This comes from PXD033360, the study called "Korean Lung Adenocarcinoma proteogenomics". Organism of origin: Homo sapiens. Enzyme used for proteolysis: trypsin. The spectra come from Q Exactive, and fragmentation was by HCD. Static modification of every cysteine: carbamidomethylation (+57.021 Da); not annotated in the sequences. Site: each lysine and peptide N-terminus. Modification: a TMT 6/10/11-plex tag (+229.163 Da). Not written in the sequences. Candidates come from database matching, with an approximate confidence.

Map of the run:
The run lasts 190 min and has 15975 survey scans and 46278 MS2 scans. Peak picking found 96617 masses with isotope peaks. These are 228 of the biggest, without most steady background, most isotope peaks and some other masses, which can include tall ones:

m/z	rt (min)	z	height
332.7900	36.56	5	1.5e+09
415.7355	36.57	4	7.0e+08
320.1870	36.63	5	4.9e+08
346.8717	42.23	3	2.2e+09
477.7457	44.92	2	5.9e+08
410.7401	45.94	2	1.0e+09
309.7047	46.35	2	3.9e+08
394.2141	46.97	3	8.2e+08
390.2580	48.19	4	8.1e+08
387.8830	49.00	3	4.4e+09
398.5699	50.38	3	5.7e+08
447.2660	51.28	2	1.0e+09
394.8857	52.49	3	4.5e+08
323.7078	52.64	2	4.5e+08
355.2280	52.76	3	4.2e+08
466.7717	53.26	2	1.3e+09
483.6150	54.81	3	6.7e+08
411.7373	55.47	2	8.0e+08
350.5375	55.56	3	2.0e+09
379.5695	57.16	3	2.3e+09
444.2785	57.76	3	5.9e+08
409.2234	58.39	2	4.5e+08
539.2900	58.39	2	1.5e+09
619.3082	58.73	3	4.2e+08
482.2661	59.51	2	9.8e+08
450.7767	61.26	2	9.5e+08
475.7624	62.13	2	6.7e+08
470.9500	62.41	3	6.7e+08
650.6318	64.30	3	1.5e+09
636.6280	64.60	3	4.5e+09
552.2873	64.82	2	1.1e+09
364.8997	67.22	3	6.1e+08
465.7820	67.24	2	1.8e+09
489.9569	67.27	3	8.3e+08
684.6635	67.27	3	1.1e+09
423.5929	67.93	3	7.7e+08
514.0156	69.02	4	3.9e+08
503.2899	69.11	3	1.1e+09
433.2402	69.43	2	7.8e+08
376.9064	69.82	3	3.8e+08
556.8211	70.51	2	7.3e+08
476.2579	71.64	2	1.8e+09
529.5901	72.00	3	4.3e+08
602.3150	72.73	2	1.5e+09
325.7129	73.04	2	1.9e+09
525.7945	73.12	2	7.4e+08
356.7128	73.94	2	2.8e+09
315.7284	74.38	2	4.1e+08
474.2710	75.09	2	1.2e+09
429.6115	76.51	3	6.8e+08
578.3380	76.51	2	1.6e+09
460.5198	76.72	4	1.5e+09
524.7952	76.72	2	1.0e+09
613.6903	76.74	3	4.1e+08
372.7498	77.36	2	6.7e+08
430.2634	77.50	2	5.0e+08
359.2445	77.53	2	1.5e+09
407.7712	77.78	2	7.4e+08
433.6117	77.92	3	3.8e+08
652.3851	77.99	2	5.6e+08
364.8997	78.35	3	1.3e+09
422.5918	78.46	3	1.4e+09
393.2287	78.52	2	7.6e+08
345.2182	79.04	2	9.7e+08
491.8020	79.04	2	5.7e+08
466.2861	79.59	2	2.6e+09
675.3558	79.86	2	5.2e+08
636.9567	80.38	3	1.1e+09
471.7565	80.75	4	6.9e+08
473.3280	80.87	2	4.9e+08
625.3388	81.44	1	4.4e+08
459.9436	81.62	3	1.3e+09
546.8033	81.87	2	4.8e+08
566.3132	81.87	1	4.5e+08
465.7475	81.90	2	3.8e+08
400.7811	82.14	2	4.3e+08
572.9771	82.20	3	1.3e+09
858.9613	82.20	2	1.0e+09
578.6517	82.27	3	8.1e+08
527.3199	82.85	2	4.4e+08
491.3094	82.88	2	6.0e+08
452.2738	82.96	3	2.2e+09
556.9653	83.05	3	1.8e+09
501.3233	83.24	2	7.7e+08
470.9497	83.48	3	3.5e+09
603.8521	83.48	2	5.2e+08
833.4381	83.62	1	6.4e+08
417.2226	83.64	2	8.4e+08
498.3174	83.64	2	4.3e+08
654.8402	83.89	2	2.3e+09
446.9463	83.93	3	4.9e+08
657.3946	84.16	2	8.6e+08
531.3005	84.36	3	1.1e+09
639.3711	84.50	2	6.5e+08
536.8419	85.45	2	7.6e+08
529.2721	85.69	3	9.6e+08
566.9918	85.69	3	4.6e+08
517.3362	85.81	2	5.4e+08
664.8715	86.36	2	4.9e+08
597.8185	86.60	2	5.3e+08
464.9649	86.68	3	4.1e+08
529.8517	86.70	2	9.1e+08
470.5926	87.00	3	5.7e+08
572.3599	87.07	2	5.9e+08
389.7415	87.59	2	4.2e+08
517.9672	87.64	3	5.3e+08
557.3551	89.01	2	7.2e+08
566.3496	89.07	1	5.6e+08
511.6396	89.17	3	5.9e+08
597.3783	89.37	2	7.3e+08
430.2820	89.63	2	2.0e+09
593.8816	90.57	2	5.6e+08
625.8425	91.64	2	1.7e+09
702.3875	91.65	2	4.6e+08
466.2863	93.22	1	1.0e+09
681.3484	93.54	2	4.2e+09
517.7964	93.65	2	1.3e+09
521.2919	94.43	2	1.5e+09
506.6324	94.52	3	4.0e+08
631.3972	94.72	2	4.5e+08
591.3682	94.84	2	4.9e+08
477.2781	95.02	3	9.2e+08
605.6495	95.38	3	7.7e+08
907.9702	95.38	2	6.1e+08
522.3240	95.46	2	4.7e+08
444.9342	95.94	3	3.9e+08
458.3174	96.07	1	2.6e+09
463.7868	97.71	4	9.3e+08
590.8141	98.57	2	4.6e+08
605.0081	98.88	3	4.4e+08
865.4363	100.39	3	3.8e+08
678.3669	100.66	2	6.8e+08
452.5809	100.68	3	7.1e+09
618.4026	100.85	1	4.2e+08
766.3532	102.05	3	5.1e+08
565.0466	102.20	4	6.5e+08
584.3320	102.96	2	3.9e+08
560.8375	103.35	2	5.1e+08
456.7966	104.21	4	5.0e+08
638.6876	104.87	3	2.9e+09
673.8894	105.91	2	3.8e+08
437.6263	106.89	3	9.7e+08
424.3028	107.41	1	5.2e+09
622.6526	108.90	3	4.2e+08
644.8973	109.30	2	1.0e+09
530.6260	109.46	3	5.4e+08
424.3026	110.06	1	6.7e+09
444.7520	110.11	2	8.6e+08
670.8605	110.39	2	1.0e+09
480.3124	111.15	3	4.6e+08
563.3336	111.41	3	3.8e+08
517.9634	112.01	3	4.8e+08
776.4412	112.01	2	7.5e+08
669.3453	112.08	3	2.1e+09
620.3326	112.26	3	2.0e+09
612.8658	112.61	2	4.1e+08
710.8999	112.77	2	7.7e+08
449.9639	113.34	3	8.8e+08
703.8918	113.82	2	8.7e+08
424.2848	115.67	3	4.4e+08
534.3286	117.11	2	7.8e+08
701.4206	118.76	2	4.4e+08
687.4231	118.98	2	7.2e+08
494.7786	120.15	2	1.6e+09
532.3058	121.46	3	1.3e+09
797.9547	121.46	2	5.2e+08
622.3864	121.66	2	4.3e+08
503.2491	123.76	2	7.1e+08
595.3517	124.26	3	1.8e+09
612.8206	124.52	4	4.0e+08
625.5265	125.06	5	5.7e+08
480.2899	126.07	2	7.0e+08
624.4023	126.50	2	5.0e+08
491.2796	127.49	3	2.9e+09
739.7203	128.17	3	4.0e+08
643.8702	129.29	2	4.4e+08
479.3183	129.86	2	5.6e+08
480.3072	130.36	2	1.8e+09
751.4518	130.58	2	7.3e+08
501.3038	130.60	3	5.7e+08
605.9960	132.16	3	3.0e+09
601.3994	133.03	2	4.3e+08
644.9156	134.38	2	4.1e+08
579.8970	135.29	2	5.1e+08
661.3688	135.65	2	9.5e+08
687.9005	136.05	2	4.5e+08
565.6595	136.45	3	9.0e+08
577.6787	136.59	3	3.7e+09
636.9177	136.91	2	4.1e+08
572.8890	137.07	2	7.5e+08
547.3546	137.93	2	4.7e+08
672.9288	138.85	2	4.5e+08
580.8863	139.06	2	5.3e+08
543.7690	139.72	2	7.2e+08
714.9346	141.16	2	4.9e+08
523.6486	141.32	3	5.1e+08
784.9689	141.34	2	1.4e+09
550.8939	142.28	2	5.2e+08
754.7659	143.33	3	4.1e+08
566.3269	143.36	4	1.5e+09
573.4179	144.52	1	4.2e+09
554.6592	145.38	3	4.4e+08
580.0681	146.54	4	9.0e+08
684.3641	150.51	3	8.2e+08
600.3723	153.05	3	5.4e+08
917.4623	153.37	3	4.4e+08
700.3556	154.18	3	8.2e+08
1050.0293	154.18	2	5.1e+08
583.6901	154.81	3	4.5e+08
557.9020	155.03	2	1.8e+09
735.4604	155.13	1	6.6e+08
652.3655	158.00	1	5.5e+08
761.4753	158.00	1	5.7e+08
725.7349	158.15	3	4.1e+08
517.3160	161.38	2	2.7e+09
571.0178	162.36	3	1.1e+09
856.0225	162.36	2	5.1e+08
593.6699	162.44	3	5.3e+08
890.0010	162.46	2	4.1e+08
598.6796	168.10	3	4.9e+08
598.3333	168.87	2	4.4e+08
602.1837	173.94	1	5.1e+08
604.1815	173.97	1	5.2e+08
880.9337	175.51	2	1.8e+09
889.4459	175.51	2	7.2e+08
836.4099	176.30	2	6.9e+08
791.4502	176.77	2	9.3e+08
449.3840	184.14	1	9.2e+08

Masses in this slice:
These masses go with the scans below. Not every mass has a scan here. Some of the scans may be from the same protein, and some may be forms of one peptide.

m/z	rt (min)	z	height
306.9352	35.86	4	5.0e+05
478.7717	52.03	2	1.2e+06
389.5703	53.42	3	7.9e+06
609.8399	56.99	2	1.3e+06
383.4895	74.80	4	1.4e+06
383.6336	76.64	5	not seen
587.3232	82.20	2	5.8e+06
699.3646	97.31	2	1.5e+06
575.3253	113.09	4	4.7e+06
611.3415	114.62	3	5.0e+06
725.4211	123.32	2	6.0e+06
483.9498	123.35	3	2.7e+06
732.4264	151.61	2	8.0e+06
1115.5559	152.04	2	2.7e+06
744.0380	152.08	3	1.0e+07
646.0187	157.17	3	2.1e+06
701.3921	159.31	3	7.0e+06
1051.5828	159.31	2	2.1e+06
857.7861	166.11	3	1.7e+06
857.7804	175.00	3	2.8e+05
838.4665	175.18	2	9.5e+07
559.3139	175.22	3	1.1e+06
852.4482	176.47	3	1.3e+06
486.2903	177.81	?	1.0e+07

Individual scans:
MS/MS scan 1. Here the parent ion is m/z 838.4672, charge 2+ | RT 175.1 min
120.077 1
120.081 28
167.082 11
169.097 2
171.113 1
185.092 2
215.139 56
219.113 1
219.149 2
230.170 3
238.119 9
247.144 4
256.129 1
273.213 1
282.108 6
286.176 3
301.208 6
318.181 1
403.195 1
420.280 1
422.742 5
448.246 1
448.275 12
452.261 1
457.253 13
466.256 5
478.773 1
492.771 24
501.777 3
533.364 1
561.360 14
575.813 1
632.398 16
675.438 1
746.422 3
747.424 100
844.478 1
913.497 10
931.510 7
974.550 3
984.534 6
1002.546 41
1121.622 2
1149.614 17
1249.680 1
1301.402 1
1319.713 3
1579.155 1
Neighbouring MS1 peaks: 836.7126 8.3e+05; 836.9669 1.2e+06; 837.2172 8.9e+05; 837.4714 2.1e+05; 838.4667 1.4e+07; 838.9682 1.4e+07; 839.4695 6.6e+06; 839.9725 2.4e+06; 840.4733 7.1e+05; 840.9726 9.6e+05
Fragment ions:
imm F: 120.081
internal-PS-H2O: 167.082
internal-AP: 169.097
internal-VA: 171.113
internal-PS: 185.092
y2: 215.139
internal-AF: 219.113
internal-FV-CO: 219.149
tag ion: 230.170
internal-PSA-H2O: 238.119
internal-FV: 247.144
internal-PSA: 256.129
a1: 273.213
y3: 286.176
b1: 301.208
internal-AFV: 318.181
internal-PSAF: 403.195
a2: 420.280
b2: 448.275
a3: 533.364
b3: 561.360
b4: 632.398
b5: 747.424
b6: 844.478
b7-H2O: 913.497
b7: 931.510
a8: 974.550
b8-H2O: 984.534
b8: 1002.546
a9: 1121.622
b9: 1149.614
b11: 1319.713
Hits:
1. AFLADPSAFVAAAPV [99%]
From: Putative ribosomal protein uL10-like (RPLP0P6, Q8NHW5) (or a close relative)

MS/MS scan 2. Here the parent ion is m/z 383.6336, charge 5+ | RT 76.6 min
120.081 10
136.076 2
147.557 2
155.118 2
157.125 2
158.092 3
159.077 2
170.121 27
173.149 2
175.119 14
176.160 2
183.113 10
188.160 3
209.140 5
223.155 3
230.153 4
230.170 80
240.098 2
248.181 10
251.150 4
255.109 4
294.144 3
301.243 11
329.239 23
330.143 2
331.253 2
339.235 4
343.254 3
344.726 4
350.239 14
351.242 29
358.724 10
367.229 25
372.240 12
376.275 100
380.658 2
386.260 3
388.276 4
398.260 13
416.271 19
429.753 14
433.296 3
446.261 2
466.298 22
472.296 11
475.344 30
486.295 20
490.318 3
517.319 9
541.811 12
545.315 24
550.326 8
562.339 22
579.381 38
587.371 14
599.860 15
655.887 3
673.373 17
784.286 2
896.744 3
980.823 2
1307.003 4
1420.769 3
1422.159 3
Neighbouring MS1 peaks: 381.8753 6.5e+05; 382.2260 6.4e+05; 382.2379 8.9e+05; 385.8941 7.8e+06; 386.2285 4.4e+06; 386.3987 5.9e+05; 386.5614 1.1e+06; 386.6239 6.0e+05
Fragment ions:
internal-LH-CO: 223.155
tag ion: 230.170
internal-LH: 251.150
a1: 339.235
b4²⁺: 358.724
b1: 367.229
y4²⁺: 372.240
y1: 376.275
y5²⁺: 429.753
b2: 466.298
y6²⁺: 486.295
y2: 490.318
y7-NH3²⁺: 541.811
y7²⁺: 550.326
b3: 579.381
y3: 587.371
y8²⁺: 599.860
b9-NH3²⁺: 655.887
Hits:
1. HVLHVQLN[Deamidated]RPNK [98%]
From: Delta(3,5)-Delta(2,4)-dienoyl-CoA isomerase, mitochondrial (ECH1, Q13011)

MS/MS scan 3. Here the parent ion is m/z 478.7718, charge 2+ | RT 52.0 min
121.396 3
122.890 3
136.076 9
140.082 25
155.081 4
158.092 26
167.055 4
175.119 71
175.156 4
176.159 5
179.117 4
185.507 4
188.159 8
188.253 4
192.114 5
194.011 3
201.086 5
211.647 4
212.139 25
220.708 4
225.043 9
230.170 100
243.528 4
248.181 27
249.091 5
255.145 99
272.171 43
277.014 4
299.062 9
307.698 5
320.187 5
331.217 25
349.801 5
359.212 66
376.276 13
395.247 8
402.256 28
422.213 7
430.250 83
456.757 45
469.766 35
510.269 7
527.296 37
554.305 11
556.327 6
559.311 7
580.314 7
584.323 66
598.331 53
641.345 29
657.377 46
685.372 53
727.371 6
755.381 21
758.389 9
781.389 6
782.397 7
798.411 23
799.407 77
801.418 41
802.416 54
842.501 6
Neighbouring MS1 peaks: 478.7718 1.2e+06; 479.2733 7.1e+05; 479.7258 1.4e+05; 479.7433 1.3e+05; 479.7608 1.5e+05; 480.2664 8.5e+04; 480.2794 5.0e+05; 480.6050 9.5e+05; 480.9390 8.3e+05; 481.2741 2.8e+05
Fragment ions:
internal-PG: 155.081
y1-NH3: 158.092
y1: 175.119
tag ion: 230.170
y2-NH3: 255.145
y2: 272.171
a1: 331.217
b1: 359.212
a2: 402.256
b2: 430.250
precursor-H2O²⁺: 469.766
y5-NH3: 510.269
a4: 556.327
y6-H2O: 580.314
b4: 584.323
y6: 598.331
a5: 657.377
b5: 685.372
Hits:
1. EAPGTPR [99%]
From: NHS-like protein 3 (NHSL3, Q9P206)

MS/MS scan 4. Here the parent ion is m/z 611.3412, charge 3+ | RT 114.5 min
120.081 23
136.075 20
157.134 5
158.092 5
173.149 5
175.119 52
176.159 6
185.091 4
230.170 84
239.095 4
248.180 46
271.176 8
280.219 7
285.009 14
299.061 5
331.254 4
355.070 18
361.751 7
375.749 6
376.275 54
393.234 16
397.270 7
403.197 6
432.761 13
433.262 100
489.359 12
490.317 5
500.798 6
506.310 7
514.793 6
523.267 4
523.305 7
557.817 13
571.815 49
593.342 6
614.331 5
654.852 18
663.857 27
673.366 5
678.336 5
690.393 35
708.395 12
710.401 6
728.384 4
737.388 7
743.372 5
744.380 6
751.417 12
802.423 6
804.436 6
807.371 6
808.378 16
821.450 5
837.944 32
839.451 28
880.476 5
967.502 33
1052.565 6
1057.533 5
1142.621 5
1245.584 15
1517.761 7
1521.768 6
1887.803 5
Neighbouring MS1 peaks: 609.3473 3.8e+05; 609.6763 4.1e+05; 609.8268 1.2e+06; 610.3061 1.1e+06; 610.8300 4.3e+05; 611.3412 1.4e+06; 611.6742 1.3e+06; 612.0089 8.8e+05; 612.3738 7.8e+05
Fragment ions:
imm F: 120.081
imm Y: 136.075
y1-NH3: 158.092
y1: 175.119
internal-PS: 185.091
tag ion: 230.170
y2-NH3: 271.176
b2²⁺: 375.749
internal-PSFA: 403.197
b3²⁺: 433.262
y4: 506.310
b4²⁺: 514.793
b5²⁺: 571.815
y5: 593.342
b7-H2O²⁺: 654.852
b7²⁺: 663.857
y6-NH3: 673.366
y6: 690.393
b8-H2O²⁺: 728.384
b8²⁺: 737.388
y7: 804.436
y8: 967.502
b5: 1142.621
y10: 1245.584
Hits:
1. KYDYNPSFAIR [99%]
From: 5'-nucleotidase domain-containing protein 2 (NT5DC2, Q9H857)

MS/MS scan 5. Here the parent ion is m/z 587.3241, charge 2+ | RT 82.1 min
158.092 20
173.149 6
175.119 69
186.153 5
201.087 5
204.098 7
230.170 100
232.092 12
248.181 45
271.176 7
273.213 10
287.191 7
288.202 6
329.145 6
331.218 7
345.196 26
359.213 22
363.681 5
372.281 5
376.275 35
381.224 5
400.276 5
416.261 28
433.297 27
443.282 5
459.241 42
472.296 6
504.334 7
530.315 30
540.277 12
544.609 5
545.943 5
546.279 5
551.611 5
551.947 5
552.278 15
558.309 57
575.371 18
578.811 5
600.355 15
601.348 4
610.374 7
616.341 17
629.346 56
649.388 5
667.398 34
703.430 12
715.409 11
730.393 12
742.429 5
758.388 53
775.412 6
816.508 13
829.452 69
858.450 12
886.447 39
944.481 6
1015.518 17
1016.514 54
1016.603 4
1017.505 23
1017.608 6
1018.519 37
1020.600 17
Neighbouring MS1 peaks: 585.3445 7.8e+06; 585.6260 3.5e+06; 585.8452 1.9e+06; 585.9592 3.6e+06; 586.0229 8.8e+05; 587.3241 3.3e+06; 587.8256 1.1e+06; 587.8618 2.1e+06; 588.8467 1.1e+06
Fragment ions:
y1-NH3: 158.092
y1: 175.119
internal-AE: 201.087
tag ion: 230.170
y2-NH3: 271.176
y2: 288.202
internal-AEQ: 329.145
b1: 345.196
y3: 416.261
b2: 459.241
a3: 530.315
b3: 558.309
precursor-NH3²⁺: 578.811
a4: 601.348
y5: 616.341
b4: 629.346
y6: 715.409
a5: 730.393
b5: 758.388
y7: 829.452
a6: 858.450
b6: 886.447
Hits:
1. DNVAEQLR [99%]
From: Prostaglandin reductase 2 (PTGR2, Q8N8N7)
Probably co-isolated: ELQAAGK (2+, m/z 587.86): y1 376.275, y2 433.297, b2 472.296, y3 504.334, y4 575.371, b3 600.355, y5 703.430, b5 742.429, y6 816.508

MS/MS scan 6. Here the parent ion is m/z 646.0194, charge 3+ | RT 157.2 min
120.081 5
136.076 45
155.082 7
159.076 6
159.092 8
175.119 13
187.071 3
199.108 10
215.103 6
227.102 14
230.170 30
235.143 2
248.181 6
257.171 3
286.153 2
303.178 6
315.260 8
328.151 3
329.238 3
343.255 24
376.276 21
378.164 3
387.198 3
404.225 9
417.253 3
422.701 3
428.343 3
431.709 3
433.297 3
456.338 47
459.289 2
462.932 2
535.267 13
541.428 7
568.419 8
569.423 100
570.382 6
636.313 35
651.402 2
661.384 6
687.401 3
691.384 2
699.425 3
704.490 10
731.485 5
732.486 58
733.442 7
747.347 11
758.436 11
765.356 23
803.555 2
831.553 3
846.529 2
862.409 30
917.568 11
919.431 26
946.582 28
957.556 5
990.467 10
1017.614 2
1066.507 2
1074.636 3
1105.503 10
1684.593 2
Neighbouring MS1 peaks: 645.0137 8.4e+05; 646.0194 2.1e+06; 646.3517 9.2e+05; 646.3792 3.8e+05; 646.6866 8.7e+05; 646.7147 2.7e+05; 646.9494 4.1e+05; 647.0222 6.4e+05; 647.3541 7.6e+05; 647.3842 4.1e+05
Fragment ions:
imm Y: 136.076
internal-GP: 155.082
internal-DA-CO: 159.076
y1: 175.119
internal-DA: 187.071
internal-PE-CO: 199.108
internal-VD: 215.103
internal-PE: 227.102
tag ion: 230.170
y2-NH3: 286.153
y2: 303.178
a1: 315.260
internal-PET: 328.151
b1: 343.255
internal-YVD: 378.164
y3-NH3: 387.198
y3: 404.225
y7-H2O²⁺: 422.701
a2: 428.343
y7²⁺: 431.709
b2: 456.338
y4: 535.267
a3: 541.428
b3: 569.423
y5: 636.313
a4: 704.490
b4: 732.486
y6-H2O: 747.347
y6: 765.356
a5: 803.555
b5: 831.553
y7: 862.409
y8: 919.431
b6: 946.582
y9: 990.467
b7: 1017.614
b8: 1074.636
y10: 1105.503
Hits:
1. LLLYVDAGPETMTQR [99%]
From: Adenylate kinase isoenzyme 1 (AK1, P00568)

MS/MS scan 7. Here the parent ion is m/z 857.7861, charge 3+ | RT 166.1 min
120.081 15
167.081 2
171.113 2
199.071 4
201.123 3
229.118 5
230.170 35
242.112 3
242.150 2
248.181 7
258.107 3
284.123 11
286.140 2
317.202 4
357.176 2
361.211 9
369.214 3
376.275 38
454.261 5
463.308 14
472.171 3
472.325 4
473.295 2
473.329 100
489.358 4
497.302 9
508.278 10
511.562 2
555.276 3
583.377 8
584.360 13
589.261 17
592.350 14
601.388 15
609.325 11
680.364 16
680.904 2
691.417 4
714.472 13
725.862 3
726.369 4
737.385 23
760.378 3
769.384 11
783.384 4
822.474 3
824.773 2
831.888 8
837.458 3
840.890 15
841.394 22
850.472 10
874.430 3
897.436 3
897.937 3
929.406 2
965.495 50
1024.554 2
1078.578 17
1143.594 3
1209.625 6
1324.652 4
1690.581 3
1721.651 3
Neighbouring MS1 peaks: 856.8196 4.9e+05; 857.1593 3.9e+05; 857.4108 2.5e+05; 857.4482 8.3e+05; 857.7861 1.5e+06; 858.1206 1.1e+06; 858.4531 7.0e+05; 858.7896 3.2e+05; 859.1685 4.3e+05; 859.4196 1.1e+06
Fragment ions:
imm F: 120.081
internal-GI: 171.113
internal-ID-CO: 201.123
internal-ID: 229.118
tag ion: 230.170
internal-LQ: 242.150
internal-GID: 286.140
internal-AGID: 357.176
b1: 361.211
y1: 376.275
y2: 473.329
b2: 508.278
y3-H2O: 583.377
y3-NH3: 584.360
y3: 601.388
b3: 609.325
b4: 680.364
y4: 714.472
b5: 737.385
a6: 822.474
b6: 850.472
b7: 965.495
b8: 1078.578
b9: 1209.625
b10: 1324.652
Hits:
1. MFTAGIDLMDM[Oxidation]ASDILQPK [90%]
From: Delta(3,5)-Delta(2,4)-dienoyl-CoA isomerase, mitochondrial (ECH1, Q13011)

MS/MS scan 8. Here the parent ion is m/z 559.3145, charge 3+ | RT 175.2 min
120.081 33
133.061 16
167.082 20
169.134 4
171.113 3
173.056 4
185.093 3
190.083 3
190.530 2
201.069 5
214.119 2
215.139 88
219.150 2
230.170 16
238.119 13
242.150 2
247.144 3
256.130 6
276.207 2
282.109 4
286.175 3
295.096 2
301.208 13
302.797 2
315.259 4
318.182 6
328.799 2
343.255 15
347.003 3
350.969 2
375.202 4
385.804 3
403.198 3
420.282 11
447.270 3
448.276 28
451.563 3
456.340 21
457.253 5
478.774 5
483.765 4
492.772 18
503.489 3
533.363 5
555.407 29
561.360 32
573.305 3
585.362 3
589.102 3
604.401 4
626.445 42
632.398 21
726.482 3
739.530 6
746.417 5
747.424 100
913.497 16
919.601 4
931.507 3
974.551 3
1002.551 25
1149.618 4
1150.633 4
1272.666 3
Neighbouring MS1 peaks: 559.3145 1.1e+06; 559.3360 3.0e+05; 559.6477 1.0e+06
Same neutral mass as scan 1, in a different charge state and at about the same time. Recurring here: that scan's b3, b4, b5, b7, b8, b9, y2 and y3.
Fragment ions:
imm F: 120.081
internal-PS-H2O: 167.082
internal-VA: 171.113
internal-PS: 185.093
internal-AAA: 214.119
y2: 215.139
internal-FV-CO: 219.150
tag ion: 230.170
internal-PSA-H2O: 238.119
internal-VAA: 242.150
internal-FV: 247.144
internal-PSA: 256.130
y3: 286.175
b1: 301.208
internal-AFV: 318.182
internal-PSAF: 403.198
a2: 420.282
b2: 448.276
a3: 533.363
b3: 561.360
internal-PSAFVA: 573.305
a4: 604.401
b4: 632.398
b5: 747.424
b7-H2O: 913.497
b7: 931.507
a8: 974.551
b8: 1002.551
b9: 1149.618
Hits:
1. AFLADPSAFVAAAPV [99%]
From: Putative ribosomal protein uL10-like (RPLP0P6, Q8NHW5) (or a close relative)

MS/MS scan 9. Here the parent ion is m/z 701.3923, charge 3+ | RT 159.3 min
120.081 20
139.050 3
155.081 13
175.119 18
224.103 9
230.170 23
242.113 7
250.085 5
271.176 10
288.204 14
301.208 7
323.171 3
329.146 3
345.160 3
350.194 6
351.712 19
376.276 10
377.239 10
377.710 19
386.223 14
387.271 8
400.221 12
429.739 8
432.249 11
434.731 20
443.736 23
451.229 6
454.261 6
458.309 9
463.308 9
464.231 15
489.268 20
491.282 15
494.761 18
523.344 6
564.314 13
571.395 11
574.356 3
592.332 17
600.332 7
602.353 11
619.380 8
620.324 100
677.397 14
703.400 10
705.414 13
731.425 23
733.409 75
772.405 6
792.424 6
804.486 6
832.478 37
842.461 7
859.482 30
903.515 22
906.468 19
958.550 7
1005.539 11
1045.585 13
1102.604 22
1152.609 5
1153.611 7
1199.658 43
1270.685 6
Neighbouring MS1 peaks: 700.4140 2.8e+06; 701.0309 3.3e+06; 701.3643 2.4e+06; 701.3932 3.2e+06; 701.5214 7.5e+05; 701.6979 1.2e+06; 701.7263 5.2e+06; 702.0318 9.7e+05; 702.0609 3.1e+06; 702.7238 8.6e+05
Fragment ions:
imm F: 120.081
internal-PG: 155.081
y1: 175.119
internal-PGS-H2O: 224.103
tag ion: 230.170
internal-PGS: 242.113
y2-NH3: 271.176
y2: 288.204
internal-CLA: 345.160
b1: 377.239
y3: 387.271
y4: 458.309
b2: 491.282
y5: 571.395
a3: 592.332
y11²⁺: 600.332
b3: 620.324
a4: 705.414
y6: 731.425
b4: 733.409
a5: 804.486
b5: 832.478
y7-NH3: 842.461
y7: 859.482
b6: 903.515
y8: 958.550
y9: 1045.585
y10: 1102.604
y11: 1199.658
y12: 1270.685
Hits:
1. FNEIVAPGSVQCLAVLR [99%]
From: Serine/threonine-protein kinase MRCK beta (CDC42BPB, Q9Y5S2)

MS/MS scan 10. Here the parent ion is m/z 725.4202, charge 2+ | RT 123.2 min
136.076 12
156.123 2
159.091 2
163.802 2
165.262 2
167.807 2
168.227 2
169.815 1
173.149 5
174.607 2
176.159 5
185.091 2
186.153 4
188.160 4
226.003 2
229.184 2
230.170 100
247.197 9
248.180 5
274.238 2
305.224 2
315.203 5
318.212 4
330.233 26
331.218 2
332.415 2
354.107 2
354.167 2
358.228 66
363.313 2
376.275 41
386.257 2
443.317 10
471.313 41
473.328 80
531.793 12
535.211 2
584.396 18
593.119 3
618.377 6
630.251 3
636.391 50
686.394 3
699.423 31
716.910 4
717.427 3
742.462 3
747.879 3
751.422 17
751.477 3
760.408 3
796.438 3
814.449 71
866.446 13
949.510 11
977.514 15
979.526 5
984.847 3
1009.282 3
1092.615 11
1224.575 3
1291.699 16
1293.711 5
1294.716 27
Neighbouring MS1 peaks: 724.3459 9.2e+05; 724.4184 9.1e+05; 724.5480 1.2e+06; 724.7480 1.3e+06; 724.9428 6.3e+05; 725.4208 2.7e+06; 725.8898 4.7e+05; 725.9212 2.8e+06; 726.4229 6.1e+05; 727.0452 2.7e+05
Fragment ions:
imm Y: 136.076
tag ion: 230.170
a1: 330.233
b1: 358.228
y1: 376.275
a2: 443.317
b2: 471.313
y2: 473.328
b3: 584.396
y3-H2O: 618.377
y3: 636.391
b4: 699.423
precursor-NH3²⁺: 716.910
y4: 751.422
b5-H2O: 796.438
b5: 814.449
y5: 866.446
b6: 977.514
y6: 979.526
y7: 1092.615
Hits:
1. QLLDDYPK [99%]
From: Putative ribosomal protein uL10-like (RPLP0P6, Q8NHW5) (or a close relative)

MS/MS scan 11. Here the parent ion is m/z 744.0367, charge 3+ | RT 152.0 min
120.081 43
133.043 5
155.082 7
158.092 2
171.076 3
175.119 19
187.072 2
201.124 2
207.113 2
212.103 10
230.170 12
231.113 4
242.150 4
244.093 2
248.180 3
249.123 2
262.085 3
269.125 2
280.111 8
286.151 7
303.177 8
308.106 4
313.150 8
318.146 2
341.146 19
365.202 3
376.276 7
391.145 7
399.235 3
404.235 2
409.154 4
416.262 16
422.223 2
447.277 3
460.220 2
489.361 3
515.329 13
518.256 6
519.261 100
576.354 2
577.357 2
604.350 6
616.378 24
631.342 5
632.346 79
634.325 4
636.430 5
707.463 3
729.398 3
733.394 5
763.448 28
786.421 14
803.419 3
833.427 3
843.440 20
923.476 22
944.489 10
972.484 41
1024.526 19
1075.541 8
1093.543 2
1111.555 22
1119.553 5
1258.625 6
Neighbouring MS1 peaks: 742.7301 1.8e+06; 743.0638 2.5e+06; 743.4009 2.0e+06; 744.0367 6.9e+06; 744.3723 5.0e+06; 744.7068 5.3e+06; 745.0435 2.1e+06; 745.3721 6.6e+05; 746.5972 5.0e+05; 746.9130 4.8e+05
Fragment ions:
imm F: 120.081
imm C(cam): 133.043
internal-PG: 155.082
y1-NH3: 158.092
y1: 175.119
internal-GE: 187.072
internal-TV: 201.124
internal-PGG: 212.103
tag ion: 230.170
internal-FT-H2O: 231.113
internal-LQ: 242.150
internal-GGE: 244.093
internal-FT: 249.123
internal-TC: 262.085
internal-CF-CO: 280.111
y2-NH3: 286.151
y2: 303.177
internal-CF: 308.106
internal-PGGE: 341.146
internal-TCF-H2O: 391.145
y3-NH3: 399.235
b2: 404.235
internal-TCF: 409.154
y3: 416.262
y4: 515.329
b3: 519.261
a4: 604.350
y5: 616.378
b4: 632.346
b5: 729.398
y6: 763.448
b6: 786.421
b7: 843.440
y7: 923.476
a8: 944.489
b8: 972.484
y8: 1024.526
y9-H2O: 1093.543
y9: 1111.555
b9: 1119.553
y10: 1258.625
Hits:
1. SSDLPGGEFSTCFTVLQR [99%]
From: 2'-5'-oligoadenylate synthase 2 (OAS2, P29728)

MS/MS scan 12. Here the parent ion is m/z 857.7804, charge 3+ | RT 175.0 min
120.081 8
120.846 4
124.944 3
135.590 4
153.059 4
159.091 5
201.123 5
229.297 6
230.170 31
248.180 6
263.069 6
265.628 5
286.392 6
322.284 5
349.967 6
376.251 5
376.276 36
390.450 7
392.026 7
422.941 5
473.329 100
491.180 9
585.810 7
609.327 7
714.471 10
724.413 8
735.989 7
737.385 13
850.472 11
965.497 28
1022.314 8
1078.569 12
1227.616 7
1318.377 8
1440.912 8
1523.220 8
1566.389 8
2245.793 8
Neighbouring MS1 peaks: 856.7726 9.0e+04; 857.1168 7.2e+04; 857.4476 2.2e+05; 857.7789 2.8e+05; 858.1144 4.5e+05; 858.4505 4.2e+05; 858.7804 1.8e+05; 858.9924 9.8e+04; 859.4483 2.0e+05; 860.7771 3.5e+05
Same precursor as scan 7, but 9 min later. Recurring here: that scan's b3, b5, b6, b7, y1, y2 and y4.
Fragment ions:
imm F: 120.081
tag ion: 230.170
internal-DM[Oxidation]: 263.069
y1: 376.276
y2: 473.329
b3: 609.327
y4: 714.471
b5: 737.385
b6: 850.472
b7: 965.497
Hits:
1. MFTAGIDLMDM[Oxidation]ASDILQPK [55%]
2. MFTAGIDLM[Oxidation]DMASDILQPK [35%]
The fragments leave the site open.
From: Delta(3,5)-Delta(2,4)-dienoyl-CoA isomerase, mitochondrial (ECH1, Q13011)

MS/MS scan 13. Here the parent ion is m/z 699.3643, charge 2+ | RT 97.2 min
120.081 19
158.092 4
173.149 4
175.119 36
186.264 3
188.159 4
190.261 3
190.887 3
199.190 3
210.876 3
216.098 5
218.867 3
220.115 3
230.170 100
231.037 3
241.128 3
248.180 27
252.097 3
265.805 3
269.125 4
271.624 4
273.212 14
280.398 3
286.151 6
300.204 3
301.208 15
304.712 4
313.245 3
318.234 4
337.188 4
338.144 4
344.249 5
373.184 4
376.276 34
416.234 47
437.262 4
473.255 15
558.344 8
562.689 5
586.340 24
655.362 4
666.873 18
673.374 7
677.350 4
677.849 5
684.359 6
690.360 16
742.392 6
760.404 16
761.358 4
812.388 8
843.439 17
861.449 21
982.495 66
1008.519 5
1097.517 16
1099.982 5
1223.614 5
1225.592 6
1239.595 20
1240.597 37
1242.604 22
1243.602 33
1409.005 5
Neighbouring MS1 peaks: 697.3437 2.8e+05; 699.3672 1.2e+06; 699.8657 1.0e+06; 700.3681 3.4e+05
Fragment ions:
imm F: 120.081
y1-NH3: 158.092
y1: 175.119
internal-SQ: 216.098
tag ion: 230.170
a1: 273.212
y2-NH3: 286.151
b1: 301.208
y3-NH3: 373.184
b2: 416.234
b3: 473.255
a4: 558.344
b4: 586.340
b5-H2O: 655.362
b5: 673.374
precursor-H2O²⁺: 690.360
b6-H2O: 742.392
b6: 760.404
y7: 812.388
b7-H2O: 843.439
b7: 861.449
y9: 982.495
b8: 1008.519
y10: 1097.517
b10: 1223.614
Hits:
1. ADGISSTFSQR [99%]
From: Integrin alpha-4 (ITGA4, P13612)

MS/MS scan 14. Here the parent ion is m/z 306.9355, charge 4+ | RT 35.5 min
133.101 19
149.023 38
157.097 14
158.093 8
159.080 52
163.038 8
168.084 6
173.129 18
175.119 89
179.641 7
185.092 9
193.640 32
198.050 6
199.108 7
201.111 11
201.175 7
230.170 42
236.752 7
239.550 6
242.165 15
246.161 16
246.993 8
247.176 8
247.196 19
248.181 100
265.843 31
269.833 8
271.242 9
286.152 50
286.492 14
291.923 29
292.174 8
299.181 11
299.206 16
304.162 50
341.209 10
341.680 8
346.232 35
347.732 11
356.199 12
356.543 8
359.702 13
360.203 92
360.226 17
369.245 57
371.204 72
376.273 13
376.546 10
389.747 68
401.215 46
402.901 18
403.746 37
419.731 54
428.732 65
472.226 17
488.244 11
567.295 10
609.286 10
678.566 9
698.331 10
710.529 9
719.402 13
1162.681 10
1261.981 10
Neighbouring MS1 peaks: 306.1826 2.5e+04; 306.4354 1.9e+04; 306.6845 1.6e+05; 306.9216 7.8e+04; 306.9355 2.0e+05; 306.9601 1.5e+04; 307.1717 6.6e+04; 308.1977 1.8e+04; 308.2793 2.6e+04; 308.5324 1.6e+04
Fragment ions:
y1-NH3: 158.093
y1: 175.119
b1²⁺: 193.640
y3²⁺: 201.111
tag ion: 230.170
b2²⁺: 242.165
b4³⁺: 246.161
y2-H2O: 286.152
y2: 304.162
b4-NH3²⁺: 360.226
y6²⁺: 371.204
y3: 401.215
b5-NH3²⁺: 403.746
y7²⁺: 419.731
y4: 488.244
Hits:
1. RPPRSPER at M+1 [99%]
From: NHS-like protein 3 (NHSL3, Q9P206)

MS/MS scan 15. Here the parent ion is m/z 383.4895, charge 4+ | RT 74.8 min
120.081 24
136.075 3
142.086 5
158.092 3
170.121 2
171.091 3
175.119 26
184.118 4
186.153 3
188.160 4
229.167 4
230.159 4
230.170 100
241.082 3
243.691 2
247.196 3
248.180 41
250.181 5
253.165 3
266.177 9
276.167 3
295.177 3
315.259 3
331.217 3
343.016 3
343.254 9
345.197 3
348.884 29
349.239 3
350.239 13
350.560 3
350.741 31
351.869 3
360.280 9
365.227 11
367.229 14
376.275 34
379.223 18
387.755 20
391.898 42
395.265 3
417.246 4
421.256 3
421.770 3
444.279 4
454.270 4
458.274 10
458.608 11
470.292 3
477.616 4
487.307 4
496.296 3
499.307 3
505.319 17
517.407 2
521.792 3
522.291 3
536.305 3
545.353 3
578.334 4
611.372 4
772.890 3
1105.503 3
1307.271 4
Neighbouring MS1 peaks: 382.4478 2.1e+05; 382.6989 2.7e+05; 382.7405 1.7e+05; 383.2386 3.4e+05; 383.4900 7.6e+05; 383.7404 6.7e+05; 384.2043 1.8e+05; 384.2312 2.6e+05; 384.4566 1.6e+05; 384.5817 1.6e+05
Fragment ions:
tag ion: 230.170
b2²⁺: 250.181
y2²⁺: 253.165
a1: 315.259
y3²⁺: 331.217
b1: 343.254
y1: 376.275
b4²⁺: 379.223
y4²⁺: 387.755
y2-H2O: 487.307
y2: 505.319
b7²⁺: 578.334
b3-NH3: 611.372
Hits:
1. LREELREK [99%]
From: THAP domain-containing protein 11 (THAP11, Q96EK4)

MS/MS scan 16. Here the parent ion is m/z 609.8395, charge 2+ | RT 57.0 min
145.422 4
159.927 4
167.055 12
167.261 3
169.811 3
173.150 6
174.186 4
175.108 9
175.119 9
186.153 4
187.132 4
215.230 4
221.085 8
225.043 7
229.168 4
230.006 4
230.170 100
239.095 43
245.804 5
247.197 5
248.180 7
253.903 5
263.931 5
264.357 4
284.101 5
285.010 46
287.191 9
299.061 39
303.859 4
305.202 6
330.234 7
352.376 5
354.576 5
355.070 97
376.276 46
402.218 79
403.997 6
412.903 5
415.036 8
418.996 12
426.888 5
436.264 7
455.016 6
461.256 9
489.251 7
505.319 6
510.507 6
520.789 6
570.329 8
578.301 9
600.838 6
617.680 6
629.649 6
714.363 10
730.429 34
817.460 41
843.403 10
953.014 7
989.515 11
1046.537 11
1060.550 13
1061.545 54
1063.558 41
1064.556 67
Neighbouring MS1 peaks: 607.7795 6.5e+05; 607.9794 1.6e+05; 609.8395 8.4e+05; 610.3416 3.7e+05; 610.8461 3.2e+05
Fragment ions:
tag ion: 230.170
b1: 287.191
y1: 376.276
b2: 402.218
a3: 461.256
b3: 489.251
y2: 505.319
precursor-H2O²⁺: 600.838
b5: 714.363
y4: 730.429
y5: 817.460
b6: 843.403
Hits:
1. GDSPQEK [95%]
From: Transcription factor A, mitochondrial (TFAM, Q00059)

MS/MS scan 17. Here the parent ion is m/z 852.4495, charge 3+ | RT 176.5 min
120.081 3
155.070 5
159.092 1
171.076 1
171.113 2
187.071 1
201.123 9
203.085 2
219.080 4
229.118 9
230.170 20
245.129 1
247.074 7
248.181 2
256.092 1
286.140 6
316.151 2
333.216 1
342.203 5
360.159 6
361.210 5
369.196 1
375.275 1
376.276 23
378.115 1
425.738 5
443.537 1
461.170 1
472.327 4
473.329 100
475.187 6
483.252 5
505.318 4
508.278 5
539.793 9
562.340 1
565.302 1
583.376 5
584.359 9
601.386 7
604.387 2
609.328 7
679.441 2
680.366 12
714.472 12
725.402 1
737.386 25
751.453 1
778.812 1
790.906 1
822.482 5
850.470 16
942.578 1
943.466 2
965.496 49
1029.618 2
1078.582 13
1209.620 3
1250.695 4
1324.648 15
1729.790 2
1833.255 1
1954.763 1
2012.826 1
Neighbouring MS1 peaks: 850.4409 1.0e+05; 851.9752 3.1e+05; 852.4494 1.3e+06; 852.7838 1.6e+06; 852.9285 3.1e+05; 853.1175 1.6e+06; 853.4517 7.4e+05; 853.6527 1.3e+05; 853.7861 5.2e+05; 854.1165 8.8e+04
Against scan 7, the neutral mass is about 16.01 Da lighter. The peaks in common include scan 7's b7, b8, b9, b10, y1, y2, y3 and y4.
Fragment ions:
imm F: 120.081
internal-GI: 171.113
internal-ID-CO: 201.123
internal-MA: 203.085
internal-MD-CO: 219.080
internal-ID: 229.118
tag ion: 230.170
internal-MD: 247.074
internal-GID: 286.140
internal-SDI: 316.151
a1: 333.216
internal-IDL: 342.203
internal-DLM: 360.159
b1: 361.210
y1: 376.276
internal-MDM: 378.115
y2: 473.329
internal-DLMD: 475.187
b2: 508.278
y3-H2O: 583.376
y3-NH3: 584.359
y3: 601.386
b3: 609.328
b4: 680.366
y4: 714.472
b5: 737.386
b6: 850.470
y6: 942.578
b7: 965.496
y7: 1029.618
b8: 1078.582
b9: 1209.620
b10: 1324.648
Hits:
1. MFTAGIDLMDMASDILQPK [99%]
From: Delta(3,5)-Delta(2,4)-dienoyl-CoA isomerase, mitochondrial (ECH1, Q13011)

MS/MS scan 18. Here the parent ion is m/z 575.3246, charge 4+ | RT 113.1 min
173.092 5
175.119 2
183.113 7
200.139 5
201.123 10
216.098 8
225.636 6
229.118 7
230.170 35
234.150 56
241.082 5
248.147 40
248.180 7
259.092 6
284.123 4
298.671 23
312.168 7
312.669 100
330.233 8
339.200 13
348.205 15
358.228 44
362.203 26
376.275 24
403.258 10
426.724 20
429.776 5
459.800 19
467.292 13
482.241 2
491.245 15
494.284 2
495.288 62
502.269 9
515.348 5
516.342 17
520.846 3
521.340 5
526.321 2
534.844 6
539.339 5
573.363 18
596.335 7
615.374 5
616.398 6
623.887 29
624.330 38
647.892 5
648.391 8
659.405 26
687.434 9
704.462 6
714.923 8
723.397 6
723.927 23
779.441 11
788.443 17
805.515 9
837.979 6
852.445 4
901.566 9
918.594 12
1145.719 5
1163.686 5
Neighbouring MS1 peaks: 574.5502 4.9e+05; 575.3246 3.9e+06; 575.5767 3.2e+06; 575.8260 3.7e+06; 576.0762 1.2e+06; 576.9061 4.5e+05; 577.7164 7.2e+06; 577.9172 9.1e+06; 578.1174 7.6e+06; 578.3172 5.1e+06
Fragment ions:
internal-AT: 173.092
internal-EV-CO: 201.123
internal-TN: 216.098
internal-EV: 229.118
tag ion: 230.170
internal-EE-H2O: 241.082
b2²⁺: 248.147
internal-EE: 259.092
b3²⁺: 312.669
a1: 330.233
b1: 358.228
b4²⁺: 362.203
y1: 376.275
y5²⁺: 403.258
b5²⁺: 426.724
y6²⁺: 459.800
a2: 467.292
b6-H2O²⁺: 482.241
b6²⁺: 491.245
b2: 495.288
y2-NH3: 515.348
y7²⁺: 516.342
y8²⁺: 573.363
a3: 596.335
y9-NH3²⁺: 615.374
y3-NH3: 616.398
y9²⁺: 623.887
b3: 624.330
y10²⁺: 659.405
y4-NH3: 687.434
y4: 704.462
y11-H2O²⁺: 714.923
b4: 723.397
y11²⁺: 723.927
y12-H2O²⁺: 779.441
y12²⁺: 788.443
y5: 805.515
y13²⁺: 837.979
b5: 852.445
y6-NH3: 901.566
y6: 918.594
y8: 1145.719
Hits:
1. QHEVEEATNILTATRK [99%]
From: Arf-GAP with coiled-coil, ANK repeat and PH domain-containing protein 2 (ACAP2, Q15057)

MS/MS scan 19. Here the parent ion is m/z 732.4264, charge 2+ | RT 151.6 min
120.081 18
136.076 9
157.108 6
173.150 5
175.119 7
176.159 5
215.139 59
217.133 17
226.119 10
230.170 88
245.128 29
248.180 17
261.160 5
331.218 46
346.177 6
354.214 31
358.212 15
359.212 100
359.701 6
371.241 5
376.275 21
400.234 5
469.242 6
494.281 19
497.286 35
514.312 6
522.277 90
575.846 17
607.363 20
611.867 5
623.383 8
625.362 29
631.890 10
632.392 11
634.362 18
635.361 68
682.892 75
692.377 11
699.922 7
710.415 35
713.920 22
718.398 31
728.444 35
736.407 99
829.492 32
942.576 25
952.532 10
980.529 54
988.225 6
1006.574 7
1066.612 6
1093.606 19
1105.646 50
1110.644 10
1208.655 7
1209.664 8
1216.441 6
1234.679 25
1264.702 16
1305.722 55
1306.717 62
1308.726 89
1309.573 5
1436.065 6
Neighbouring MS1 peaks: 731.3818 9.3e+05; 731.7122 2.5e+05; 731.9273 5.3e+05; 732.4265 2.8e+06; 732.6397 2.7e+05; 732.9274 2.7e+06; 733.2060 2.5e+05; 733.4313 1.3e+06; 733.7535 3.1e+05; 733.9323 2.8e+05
Fragment ions:
imm F: 120.081
imm Y: 136.076
y2: 215.139
internal-PF-CO: 217.133
tag ion: 230.170
internal-PF: 245.128
internal-FI: 261.160
a1: 331.218
internal-TPF: 346.177
y3-NH3: 354.214
internal-PFI: 358.212
b1: 359.212
y3: 371.241
a2: 494.281
internal-PFIR: 514.312
b2: 522.277
a3: 607.363
b8²⁺: 625.362
b3: 635.361
b4-H2O: 718.398
y6: 728.444
b4: 736.407
y7: 829.492
y8: 942.576
a6: 952.532
b6: 980.529
b7: 1093.606
y9: 1105.646
Hits:
1. EYITPFIRPV [99%]
From: Importin-7 (IPO7, O95373)

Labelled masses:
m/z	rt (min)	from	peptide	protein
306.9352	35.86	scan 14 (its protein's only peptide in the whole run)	RPPRSPER at M+1	NHSL3 (rests on one peptide)
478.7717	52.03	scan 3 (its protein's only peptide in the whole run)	EAPGTPR	NHSL3 (rests on one peptide)
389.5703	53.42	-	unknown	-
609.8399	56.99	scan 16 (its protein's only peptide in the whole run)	GDSPQEK	TFAM (rests on one peptide)
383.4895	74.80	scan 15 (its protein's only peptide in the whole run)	LREELREK	THAP11 (rests on one peptide)
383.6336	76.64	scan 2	HVLHVQLN[Deamidated]RPNK	ECH1
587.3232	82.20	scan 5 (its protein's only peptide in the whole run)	DNVAEQLR	PTGR2 (rests on one peptide)
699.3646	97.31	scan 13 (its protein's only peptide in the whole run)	ADGISSTFSQR	ITGA4 (rests on one peptide)
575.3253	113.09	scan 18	QHEVEEATNILTATRK	ACAP2
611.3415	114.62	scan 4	KYDYNPSFAIR	NT5DC2
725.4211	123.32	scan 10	QLLDDYPK	RPLP0P6 (or a close relative)
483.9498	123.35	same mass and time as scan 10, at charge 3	QLLDDYPK	RPLP0P6 (or a close relative)
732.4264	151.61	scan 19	EYITPFIRPV	IPO7
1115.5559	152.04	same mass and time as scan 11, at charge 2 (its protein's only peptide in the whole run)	SSDLPGGEFSTCFTVLQR	OAS2 (rests on one peptide)
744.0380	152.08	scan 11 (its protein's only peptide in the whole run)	SSDLPGGEFSTCFTVLQR	OAS2 (rests on one peptide)
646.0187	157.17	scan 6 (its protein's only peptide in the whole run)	LLLYVDAGPETMTQR	AK1 (rests on one peptide)
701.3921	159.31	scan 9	FNEIVAPGSVQCLAVLR	CDC42BPB
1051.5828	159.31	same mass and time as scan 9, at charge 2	FNEIVAPGSVQCLAVLR	CDC42BPB
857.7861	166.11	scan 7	MFTAGIDLMDM[Oxidation]ASDILQPK	ECH1
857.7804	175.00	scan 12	MFTAGIDLMDM[Oxidation]ASDILQPK (site uncertain)	ECH1
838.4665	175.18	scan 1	AFLADPSAFVAAAPV	RPLP0P6 (or a close relative)
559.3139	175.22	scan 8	AFLADPSAFVAAAPV	RPLP0P6 (or a close relative)
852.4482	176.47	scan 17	MFTAGIDLMDMASDILQPK	ECH1
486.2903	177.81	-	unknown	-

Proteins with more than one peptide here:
- Scans 1, 8 and 10: 2 peptides of Putative ribosomal protein uL10-like (RPLP0P6, Q8NHW5). These scans cover residues 19-26 and 267-281 of its 317 residues. Each could also come from a close relative.
- Scans 2, 7, 12 and 17: 2 peptides of Delta(3,5)-Delta(2,4)-dienoyl-CoA isomerase, mitochondrial (ECH1, Q13011). These scans cover residues 66-77 and 113-131 of its 328 residues.
- Scans 3 and 14: 2 peptides of NHS-like protein 3 (NHSL3, Q9P206). These scans cover residues 181-187 and 510-517 of its 1035 residues.